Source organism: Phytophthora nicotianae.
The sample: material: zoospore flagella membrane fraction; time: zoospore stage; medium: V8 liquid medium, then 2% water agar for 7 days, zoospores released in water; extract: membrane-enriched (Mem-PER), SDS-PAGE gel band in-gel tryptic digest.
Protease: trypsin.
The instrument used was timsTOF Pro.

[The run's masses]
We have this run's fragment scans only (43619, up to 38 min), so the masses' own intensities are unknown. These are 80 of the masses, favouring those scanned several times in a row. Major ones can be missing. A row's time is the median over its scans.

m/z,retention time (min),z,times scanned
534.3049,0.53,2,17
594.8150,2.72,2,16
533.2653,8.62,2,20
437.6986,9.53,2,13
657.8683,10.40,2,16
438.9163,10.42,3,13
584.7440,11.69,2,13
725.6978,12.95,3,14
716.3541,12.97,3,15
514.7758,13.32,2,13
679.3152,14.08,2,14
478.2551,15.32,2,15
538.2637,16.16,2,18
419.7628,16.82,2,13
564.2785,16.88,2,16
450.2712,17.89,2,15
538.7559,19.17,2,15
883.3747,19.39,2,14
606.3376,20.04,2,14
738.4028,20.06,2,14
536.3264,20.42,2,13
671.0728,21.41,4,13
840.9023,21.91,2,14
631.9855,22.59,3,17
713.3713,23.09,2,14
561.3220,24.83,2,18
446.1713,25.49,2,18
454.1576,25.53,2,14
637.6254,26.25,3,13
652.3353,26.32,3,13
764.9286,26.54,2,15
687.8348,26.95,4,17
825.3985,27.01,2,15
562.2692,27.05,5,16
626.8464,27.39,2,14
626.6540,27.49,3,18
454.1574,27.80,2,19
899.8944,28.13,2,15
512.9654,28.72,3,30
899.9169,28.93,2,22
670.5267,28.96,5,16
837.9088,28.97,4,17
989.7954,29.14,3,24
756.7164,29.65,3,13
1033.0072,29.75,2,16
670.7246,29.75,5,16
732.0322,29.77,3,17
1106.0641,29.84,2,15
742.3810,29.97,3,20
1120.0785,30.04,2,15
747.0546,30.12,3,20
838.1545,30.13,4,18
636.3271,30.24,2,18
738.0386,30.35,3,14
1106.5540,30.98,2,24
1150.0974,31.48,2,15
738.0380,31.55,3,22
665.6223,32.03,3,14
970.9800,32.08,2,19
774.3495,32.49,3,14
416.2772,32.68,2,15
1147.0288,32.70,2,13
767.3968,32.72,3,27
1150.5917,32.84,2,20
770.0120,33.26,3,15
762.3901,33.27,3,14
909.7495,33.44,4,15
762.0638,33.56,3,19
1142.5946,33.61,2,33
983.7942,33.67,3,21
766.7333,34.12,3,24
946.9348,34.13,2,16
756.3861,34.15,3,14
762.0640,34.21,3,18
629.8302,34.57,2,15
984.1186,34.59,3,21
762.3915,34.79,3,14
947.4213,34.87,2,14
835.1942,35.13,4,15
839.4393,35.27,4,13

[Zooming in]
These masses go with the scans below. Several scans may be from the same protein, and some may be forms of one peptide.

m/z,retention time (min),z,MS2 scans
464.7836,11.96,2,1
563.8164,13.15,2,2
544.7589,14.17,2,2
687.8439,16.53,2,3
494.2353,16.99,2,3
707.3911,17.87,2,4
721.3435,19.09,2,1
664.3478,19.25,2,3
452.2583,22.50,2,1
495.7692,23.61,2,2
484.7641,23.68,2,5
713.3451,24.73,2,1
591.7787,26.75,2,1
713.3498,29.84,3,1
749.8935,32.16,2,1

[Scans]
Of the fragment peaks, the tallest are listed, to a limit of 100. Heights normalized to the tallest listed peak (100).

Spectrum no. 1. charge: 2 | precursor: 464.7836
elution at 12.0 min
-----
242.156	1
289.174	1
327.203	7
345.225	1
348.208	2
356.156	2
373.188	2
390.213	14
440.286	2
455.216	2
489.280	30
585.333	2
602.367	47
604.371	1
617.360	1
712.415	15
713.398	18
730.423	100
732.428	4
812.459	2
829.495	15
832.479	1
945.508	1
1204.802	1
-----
Assignments: {"b3": 327.203, "y3-NH3": 373.188, "y3": 390.213, "b4": 440.286, "y4": 489.280, "y5-NH3": 585.333, "y5": 602.367, "y6-H2O": 712.415, "y6-NH3": 713.398, "y6": 730.423, "y7-NH3": 812.459, "y7": 829.495}
Interpretation: VVQIVTNR
Assignment confidence: 0.99
Not ruled out: none

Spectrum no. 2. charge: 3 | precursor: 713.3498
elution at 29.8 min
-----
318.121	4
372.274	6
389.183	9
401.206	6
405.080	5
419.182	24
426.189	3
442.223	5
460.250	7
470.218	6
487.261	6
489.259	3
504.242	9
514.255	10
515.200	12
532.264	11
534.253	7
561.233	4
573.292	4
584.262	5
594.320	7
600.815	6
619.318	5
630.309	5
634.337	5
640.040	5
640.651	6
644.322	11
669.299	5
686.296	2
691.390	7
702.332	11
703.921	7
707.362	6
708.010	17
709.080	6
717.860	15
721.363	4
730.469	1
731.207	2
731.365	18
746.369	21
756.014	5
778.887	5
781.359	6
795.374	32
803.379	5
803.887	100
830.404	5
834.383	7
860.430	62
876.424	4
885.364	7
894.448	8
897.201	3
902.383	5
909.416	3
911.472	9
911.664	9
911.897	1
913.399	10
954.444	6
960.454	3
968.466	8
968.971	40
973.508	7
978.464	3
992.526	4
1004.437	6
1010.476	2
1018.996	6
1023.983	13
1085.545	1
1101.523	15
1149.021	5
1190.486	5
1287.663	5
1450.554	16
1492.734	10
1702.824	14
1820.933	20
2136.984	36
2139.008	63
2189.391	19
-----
Assignments: {"internal LETG": 401.206, "b4": 419.182, "y3-NH3": 442.223, "b5-H2O": 514.255, "b5": 532.264, "y4": 573.292, "y10²⁺": 600.815, "y5": 630.309, "y11²⁺": 644.322, "b7-H2O": 686.296, "y12²⁺": 717.860, "y6": 731.365, "y13²⁺": 746.369, "y14-NH3²⁺": 795.374, "y14²⁺": 803.887, "y15²⁺": 860.430, "y17²⁺": 968.466, "y18-NH3²⁺": 1010.476, "y18²⁺": 1018.996, "y9": 1101.523, "y11": 1287.663, "y15-NH3": 1702.824}
Interpretation: TTDTLN(+0.98)GFSVQLETGNHFR
Assignment confidence: 0.98
Not ruled out: none

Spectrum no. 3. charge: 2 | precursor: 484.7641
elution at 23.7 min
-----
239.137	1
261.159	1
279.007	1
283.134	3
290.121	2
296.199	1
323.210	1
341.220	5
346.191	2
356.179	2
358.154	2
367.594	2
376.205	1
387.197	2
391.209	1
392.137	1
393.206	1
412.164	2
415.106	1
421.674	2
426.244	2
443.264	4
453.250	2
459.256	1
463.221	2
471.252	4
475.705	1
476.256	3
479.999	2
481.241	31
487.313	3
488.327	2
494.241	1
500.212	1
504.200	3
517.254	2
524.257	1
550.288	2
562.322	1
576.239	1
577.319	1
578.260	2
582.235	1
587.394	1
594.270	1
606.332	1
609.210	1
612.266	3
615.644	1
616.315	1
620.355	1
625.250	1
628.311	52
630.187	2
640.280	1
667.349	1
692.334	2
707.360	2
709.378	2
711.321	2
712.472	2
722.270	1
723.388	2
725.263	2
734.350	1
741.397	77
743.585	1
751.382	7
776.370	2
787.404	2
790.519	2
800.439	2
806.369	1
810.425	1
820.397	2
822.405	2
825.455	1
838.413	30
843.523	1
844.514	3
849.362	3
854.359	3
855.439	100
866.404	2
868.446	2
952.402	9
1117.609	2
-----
Assignments: {"y2": 261.159, "b3-H2O": 323.210, "b3": 341.220, "p-NH3²⁺": 476.256, "y4": 481.241, "y5": 628.311, "y6": 741.397, "y7-NH3": 838.413, "y7": 855.439}
Interpretation: INLFYGNK
Assignment confidence: 0.99
Not ruled out: none

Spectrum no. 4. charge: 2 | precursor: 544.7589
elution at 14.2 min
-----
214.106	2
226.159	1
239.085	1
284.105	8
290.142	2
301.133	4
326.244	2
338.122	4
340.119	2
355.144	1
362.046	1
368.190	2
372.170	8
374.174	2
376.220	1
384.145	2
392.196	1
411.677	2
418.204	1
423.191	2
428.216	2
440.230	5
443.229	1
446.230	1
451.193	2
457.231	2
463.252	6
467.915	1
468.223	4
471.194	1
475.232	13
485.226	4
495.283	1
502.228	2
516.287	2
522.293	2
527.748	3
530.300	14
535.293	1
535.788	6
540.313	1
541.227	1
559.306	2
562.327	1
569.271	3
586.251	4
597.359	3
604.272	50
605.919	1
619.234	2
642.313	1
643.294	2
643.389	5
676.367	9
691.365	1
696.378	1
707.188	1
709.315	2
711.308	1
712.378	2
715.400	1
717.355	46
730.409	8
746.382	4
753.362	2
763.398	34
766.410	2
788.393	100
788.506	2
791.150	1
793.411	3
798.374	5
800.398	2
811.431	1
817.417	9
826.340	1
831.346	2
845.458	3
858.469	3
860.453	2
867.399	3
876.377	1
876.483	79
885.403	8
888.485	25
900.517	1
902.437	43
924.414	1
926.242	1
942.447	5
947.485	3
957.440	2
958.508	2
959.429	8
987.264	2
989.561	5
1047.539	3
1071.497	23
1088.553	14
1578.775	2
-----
Assignments: {"b2-NH3": 284.105, "y2": 290.142, "b2": 301.133, "b3-NH3": 355.144, "b3": 372.170, "y3": 418.204, "internal NALE": 428.216, "b4-NH3": 468.223, "y4": 475.232, "y5-H2O": 586.251, "y5": 604.272, "y6": 717.355, "y7": 788.393, "y8-NH3": 885.403, "y8": 902.437}
Interpretation: WNALEGQDR
Assignment confidence: 0.99
Not ruled out: none

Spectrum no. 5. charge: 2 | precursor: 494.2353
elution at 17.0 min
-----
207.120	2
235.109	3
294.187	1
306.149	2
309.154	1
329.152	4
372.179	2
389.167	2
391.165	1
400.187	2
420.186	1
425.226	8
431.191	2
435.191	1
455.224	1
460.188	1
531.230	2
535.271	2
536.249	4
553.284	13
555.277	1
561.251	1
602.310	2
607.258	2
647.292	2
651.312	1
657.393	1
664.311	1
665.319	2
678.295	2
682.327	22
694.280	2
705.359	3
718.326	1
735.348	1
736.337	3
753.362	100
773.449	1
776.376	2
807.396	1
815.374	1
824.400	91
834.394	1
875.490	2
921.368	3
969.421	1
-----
Assignments: {"b2": 235.109, "y2": 294.187, "b3": 306.149, "internal AAEQ": 400.187, "y3": 425.226, "b4": 435.191, "internal AEQM": 460.188, "y4-H2O": 535.271, "y4-NH3": 536.249, "y4": 553.284, "y5-H2O": 664.311, "y5": 682.327, "b6": 694.280, "y6-H2O": 735.348, "y6-NH3": 736.337, "y6": 753.362, "y7": 824.400}
Interpretation: YAAEQMFK
Assignment confidence: 0.99
Not ruled out: none

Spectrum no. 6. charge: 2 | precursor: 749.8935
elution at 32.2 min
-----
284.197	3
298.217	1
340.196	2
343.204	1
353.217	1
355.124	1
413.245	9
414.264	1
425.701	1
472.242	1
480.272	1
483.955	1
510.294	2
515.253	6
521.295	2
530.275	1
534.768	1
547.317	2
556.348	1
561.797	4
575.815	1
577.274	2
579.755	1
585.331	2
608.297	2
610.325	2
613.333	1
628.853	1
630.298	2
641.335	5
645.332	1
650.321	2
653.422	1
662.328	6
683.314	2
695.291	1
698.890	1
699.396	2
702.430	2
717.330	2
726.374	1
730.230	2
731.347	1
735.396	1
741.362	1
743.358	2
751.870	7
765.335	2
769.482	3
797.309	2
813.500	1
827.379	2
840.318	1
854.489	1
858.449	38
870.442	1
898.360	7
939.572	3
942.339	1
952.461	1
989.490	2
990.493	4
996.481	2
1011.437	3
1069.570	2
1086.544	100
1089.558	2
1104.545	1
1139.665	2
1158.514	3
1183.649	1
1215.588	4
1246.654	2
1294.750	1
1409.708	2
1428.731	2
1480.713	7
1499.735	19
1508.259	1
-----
Assignments: {"b3": 284.197, "b4": 413.245, "b5": 510.294, "y9-H2O²⁺": 534.768, "y10²⁺": 608.297, "b6": 641.335, "y5": 662.328, "y7": 858.449, "y8": 989.490, "y9": 1086.544, "y10": 1215.588}
Interpretation: AVLEPMPVFPENR
Assignment confidence: 0.99
Not ruled out: none

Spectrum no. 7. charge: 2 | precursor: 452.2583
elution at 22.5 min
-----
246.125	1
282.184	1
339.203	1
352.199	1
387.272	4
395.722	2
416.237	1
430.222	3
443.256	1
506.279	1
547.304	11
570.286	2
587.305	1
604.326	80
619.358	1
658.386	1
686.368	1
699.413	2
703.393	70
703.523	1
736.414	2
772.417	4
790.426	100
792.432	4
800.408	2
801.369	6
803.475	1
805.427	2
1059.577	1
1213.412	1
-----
Assignments: {"b3-H2O": 282.184, "b4-H2O": 339.203, "y6²⁺": 352.199, "y3": 387.272, "p-H2O²⁺": 443.256, "y4": 547.304, "y5": 604.326, "y6-NH3": 686.368, "y6": 703.393, "y7-H2O": 772.417, "y7": 790.426}
Interpretation: LSVGC(+57.02)LVR
Assignment confidence: 0.99
Not ruled out: none

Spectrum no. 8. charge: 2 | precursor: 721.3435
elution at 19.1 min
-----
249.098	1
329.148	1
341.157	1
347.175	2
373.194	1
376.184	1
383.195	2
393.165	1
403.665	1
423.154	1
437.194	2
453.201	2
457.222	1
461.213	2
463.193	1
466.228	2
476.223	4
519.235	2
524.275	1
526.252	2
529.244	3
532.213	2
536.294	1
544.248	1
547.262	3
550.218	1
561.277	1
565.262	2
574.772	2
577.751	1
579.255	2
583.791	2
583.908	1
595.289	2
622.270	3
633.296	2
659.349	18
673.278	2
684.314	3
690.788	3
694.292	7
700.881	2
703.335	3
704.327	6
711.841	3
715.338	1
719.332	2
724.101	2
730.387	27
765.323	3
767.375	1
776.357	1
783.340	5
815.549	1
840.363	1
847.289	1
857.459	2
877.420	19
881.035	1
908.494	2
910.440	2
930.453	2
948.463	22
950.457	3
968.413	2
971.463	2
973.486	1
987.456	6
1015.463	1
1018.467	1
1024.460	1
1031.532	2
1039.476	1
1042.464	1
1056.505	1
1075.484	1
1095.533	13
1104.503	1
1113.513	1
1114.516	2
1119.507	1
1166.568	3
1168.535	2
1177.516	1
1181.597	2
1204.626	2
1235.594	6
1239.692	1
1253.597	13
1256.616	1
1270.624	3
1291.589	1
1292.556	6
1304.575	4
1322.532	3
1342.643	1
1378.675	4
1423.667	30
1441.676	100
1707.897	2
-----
Assignments: {"b4-H2O": 329.148, "y9-NH3²⁺": 466.228, "b5-H2O": 476.223, "b6-H2O": 547.262, "b6": 565.262, "y11-H2O²⁺": 574.772, "y11²⁺": 583.791, "y6": 659.349, "b7-H2O": 694.292, "y7": 730.387, "b8-H2O": 765.323, "b9-CH4SO": 776.357, "b8": 783.340, "b9": 840.363, "y8": 877.420, "y9-H2O": 930.453, "y9": 948.463, "b10": 968.413, "y10-CH4SO": 1031.532, "y10": 1095.533, "y11": 1166.568, "y12-H2O": 1235.594, "y12": 1253.597, "p": 1441.676}
Interpretation: TSSAFAM(+15.99)AGQDALR
Assignment confidence: 0.99
Not ruled out: none

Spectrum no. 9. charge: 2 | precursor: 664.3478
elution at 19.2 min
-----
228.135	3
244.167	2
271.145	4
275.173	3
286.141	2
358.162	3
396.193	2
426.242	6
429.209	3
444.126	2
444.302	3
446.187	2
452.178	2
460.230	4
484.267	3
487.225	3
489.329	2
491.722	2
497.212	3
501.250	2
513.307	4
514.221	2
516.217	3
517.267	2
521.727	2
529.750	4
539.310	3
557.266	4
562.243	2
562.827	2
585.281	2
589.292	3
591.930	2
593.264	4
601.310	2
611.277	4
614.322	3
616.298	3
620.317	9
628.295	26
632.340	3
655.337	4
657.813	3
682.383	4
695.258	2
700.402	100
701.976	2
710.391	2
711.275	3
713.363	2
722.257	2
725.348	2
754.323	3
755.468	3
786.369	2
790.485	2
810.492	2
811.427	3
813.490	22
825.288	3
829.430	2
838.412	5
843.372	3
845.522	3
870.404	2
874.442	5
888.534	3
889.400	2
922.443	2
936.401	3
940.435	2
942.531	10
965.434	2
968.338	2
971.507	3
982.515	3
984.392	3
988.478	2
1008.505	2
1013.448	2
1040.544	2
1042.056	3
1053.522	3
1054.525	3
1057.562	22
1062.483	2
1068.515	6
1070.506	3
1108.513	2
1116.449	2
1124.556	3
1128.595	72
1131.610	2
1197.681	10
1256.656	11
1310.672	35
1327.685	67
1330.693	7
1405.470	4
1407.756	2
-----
Assignments: {"b3": 271.145, "y3": 275.173, "internal DEL": 358.162, "b6-NH3": 611.277, "y12-NH3²⁺": 620.317, "b6": 628.295, "p-H2O²⁺": 655.337, "y7-H2O": 682.383, "y7": 700.402, "b7": 725.348, "y8": 813.490, "b9-H2O": 922.443, "b9": 940.435, "y9": 942.531, "y10-NH3": 1040.544, "b10": 1053.522, "b10 iso1": 1054.525, "y10": 1057.562, "b11": 1124.556, "y11": 1128.595, "y12": 1256.656, "p": 1327.685}
Interpretation: AQADELPSQLAGK
Assignment confidence: 0.99
Not ruled out: none

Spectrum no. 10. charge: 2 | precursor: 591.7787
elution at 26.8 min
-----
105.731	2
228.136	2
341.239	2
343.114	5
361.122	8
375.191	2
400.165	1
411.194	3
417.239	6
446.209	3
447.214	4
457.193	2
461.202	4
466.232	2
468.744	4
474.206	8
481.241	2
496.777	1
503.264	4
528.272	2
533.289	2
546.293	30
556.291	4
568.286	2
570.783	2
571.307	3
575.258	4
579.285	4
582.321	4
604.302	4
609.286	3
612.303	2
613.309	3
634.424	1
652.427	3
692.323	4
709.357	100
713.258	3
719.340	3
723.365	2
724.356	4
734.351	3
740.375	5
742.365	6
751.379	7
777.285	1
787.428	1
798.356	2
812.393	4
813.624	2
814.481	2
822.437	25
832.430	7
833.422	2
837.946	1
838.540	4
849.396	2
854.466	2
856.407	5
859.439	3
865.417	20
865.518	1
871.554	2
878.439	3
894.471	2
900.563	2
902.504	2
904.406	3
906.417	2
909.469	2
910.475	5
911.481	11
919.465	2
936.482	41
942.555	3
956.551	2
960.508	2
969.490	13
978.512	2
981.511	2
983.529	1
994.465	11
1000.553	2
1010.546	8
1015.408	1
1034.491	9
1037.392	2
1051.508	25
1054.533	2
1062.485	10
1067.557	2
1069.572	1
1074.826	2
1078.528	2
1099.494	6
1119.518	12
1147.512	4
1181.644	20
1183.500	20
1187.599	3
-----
Assignments: {"internal NL": 228.136, "b3": 361.122, "y3": 417.239, "a4": 446.209, "y7²⁺": 468.744, "b4": 474.206, "y4-H2O": 528.272, "y4": 546.293, "y5-NH3": 692.323, "y5": 709.357, "y6": 822.437, "y7-NH3": 919.465, "y7": 936.482, "y8-NH3": 1034.491, "y8": 1051.508}
Interpretation: MDNLYEELR
Assignment confidence: 0.99
Not ruled out: none

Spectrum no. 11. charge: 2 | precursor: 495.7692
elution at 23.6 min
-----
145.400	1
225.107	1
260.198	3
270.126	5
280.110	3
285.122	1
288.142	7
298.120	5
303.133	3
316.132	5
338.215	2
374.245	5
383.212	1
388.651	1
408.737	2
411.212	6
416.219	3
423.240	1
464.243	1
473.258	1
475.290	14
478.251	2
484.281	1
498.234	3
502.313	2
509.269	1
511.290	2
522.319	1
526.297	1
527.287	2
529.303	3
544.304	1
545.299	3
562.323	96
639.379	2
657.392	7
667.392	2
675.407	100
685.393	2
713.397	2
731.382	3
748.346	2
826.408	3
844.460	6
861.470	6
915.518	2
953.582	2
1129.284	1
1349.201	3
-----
Assignments: {"y2": 260.198, "internal STN-H2O": 285.122, "b2-H2O": 298.120, "internal STN": 303.133, "b2": 316.132, "y3": 374.245, "internal LSTN": 416.219, "y4": 475.290, "b4-H2O": 498.234, "y5-NH3": 545.299, "y5": 562.323, "y6-H2O": 657.392, "y6": 675.407, "b7-H2O": 826.408, "y7-NH3": 844.460}
Interpretation: EWLSTNLK
Assignment confidence: 0.99
Not ruled out: none

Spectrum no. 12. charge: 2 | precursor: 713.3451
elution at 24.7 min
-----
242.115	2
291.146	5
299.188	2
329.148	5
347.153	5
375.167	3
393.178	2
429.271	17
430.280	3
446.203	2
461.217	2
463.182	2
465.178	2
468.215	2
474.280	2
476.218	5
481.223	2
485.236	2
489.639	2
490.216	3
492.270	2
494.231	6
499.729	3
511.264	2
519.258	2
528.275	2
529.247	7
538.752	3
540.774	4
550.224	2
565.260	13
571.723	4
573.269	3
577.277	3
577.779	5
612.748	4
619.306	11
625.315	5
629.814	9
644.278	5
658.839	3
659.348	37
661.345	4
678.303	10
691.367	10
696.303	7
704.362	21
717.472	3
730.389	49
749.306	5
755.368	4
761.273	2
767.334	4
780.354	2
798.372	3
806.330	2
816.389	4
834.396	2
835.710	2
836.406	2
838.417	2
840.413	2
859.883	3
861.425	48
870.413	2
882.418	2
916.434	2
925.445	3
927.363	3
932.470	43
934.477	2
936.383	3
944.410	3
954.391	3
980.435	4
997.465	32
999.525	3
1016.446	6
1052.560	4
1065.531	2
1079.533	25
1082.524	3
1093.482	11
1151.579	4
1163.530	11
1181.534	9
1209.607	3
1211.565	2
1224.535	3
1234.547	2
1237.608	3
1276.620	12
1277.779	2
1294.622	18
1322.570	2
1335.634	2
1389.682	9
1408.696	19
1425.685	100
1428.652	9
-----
Compared with scan 8, the neutral mass is about 16.00 Da lighter. Shared peaks include scan 8's b6, y6 and y7. Shifted by that mass: that scan's b8 to 767.334, y8 to 861.425, y9 to 932.470, y10 to 1079.533, y12 to 1237.608.
Assignments: {"b4-H2O": 329.148, "b4": 347.153, "internal SSAF": 393.178, "b5-H2O": 476.218, "b5": 494.231, "b6": 565.260, "y12²⁺": 619.306, "y6": 659.348, "b7-H2O": 678.303, "b7": 696.303, "y7": 730.389, "b8": 767.334, "y8": 861.425, "y9": 932.470, "y10": 1079.533, "b13-NH3": 1234.547, "y12": 1237.608, "p": 1425.685}
Interpretation: TSSAFAMAGQDALR
Assignment confidence: 0.90
Not ruled out: none

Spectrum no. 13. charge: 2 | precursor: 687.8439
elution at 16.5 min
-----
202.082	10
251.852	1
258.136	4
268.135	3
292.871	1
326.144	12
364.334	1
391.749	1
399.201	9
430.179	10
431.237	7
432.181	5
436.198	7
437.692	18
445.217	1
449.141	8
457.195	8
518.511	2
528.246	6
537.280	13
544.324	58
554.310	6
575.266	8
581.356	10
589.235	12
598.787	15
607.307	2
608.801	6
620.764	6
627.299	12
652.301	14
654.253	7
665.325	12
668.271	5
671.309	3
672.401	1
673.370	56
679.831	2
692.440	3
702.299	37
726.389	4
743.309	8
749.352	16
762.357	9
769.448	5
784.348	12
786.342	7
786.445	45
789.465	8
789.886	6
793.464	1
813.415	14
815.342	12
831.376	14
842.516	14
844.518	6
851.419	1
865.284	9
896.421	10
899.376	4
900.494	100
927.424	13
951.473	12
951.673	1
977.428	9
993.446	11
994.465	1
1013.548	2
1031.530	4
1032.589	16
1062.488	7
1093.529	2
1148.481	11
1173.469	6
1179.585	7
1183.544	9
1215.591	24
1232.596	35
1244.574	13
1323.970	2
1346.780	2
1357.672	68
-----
Assignments: {"internal SN": 202.082, "b4-H2O": 326.144, "y3": 431.237, "b5-H2O": 457.195, "y4": 544.324, "b6": 589.235, "y5": 673.370, "y6": 786.445, "b8": 831.376, "y7": 900.494, "b9-NH3": 927.424, "y8": 1031.530, "b11-NH3": 1183.544, "y10-NH3": 1215.591, "y10": 1232.596}
Interpretation: AASNMNLEIQQR
Assignment confidence: 0.99
Not ruled out: none

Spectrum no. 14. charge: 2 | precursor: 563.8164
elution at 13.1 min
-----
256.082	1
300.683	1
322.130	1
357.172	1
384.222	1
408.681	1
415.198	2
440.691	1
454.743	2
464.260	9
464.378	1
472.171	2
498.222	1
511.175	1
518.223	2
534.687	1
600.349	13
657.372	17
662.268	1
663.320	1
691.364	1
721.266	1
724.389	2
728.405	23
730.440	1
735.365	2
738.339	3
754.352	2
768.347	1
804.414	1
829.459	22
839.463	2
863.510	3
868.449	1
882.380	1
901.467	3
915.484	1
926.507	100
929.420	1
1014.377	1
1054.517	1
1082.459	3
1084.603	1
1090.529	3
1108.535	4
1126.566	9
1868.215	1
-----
Assignments: {"y6": 600.349, "y7": 657.372, "y8": 728.405, "y9": 829.459, "y10": 926.507}
Interpretation: TVPTAGPASGIR
Assignment confidence: 0.90
Not ruled out: none

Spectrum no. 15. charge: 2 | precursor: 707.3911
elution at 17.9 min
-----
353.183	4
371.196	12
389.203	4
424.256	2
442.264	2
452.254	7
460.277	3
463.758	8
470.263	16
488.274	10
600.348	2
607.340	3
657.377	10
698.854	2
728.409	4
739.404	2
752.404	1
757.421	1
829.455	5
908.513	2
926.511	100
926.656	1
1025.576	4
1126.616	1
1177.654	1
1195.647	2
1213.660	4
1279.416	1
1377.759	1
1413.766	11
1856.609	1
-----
Against scan 14, this peptide measures about 287.15 Da heavier. The peaks in common include scan 14's y6, y7, y8, y9 and y10.
Assignments: {"b4-H2O": 371.196, "b4": 389.203, "a5": 460.277, "y10²⁺": 463.758, "b5-H2O": 470.263, "b5": 488.274, "y6": 600.348, "y13²⁺": 607.340, "y7": 657.377, "y8": 728.409, "b8-H2O": 739.404, "b8": 757.421, "y9": 829.455, "y10-H2O": 908.513, "y10": 926.511, "y11": 1025.576, "y12": 1126.616, "y13-H2O": 1195.647, "y13": 1213.660}
Interpretation: TVSTVPTAGPASGIR
Assignment confidence: 0.99
Not ruled out: none

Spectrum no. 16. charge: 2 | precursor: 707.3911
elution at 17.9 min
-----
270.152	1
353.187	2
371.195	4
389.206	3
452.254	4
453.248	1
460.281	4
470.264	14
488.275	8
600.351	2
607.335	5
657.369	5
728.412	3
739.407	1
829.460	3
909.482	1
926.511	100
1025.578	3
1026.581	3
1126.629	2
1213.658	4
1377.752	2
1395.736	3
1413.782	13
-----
The same precursor as scan 15 and at about the same time. Shared peaks include scan 15's y7, y8, y9, y10, y11, y12, y13 and y13²⁺.
Assignments: {"b4-H2O": 371.195, "b4": 389.206, "a5": 460.281, "b5-H2O": 470.264, "b5": 488.275, "y6": 600.351, "y13²⁺": 607.335, "y7": 657.369, "y8": 728.412, "b8-H2O": 739.407, "y9": 829.460, "y10-NH3": 909.482, "y10": 926.511, "y11": 1025.578, "y12": 1126.629, "y13": 1213.658, "p": 1413.782}
Interpretation: TVSTVPTAGPASGIR
Assignment confidence: 0.99
Not ruled out: none

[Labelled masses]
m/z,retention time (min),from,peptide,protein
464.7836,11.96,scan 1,VVQIVTNR,AP-2 complex subunit alpha (W2JM12)
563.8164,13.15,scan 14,TVPTAGPASGIR,AP-2 complex subunit alpha (W2JM12)
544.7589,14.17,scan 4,WNALEGQDR,AP-2 complex subunit alpha (W2JM12)
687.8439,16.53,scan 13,AASNMNLEIQQR,AP-2 complex subunit alpha (W2JM12)
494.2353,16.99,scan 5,YAAEQMFK,AP-2 complex subunit alpha (W2JM12)
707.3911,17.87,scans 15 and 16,TVSTVPTAGPASGIR,AP-2 complex subunit alpha (W2JM12)
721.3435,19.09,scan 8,TSSAFAM(+15.99)AGQDALR,AP-2 complex subunit alpha (W2JM12)
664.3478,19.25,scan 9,AQADELPSQLAGK,AP-2 complex subunit alpha (W2JM12)
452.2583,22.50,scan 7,LSVGC(+57.02)LVR,AP-2 complex subunit alpha (W2JM12)
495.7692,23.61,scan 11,EWLSTNLK,AP-2 complex subunit alpha (W2JM12)
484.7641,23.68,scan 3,INLFYGNK,AP-2 complex subunit alpha (W2JM12)
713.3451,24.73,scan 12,TSSAFAMAGQDALR,AP-2 complex subunit alpha (W2JM12)
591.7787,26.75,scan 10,MDNLYEELR,AP-2 complex subunit alpha (W2JM12)
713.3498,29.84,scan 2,TTDTLN(+0.98)GFSVQLETGNHFR,AP-2 complex subunit alpha (W2JM12)
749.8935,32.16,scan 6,AVLEPMPVFPENR,AP-2 complex subunit alpha (W2JM12)

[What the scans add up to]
- Scans 1, 2, 3, 4, 5, 6, 7, 8, 9, 10, 11, 12, 13, 14, 15 and 16: 14 peptides of AP-2 complex subunit alpha (AM588_10003285, W2JM12). These scans cover residues 434-448, 492-499, 505-512, 575-583, 593-604, 627-639, 699-712, 780-819, 879-887, 906-913 and 946-953 of its 987 residues.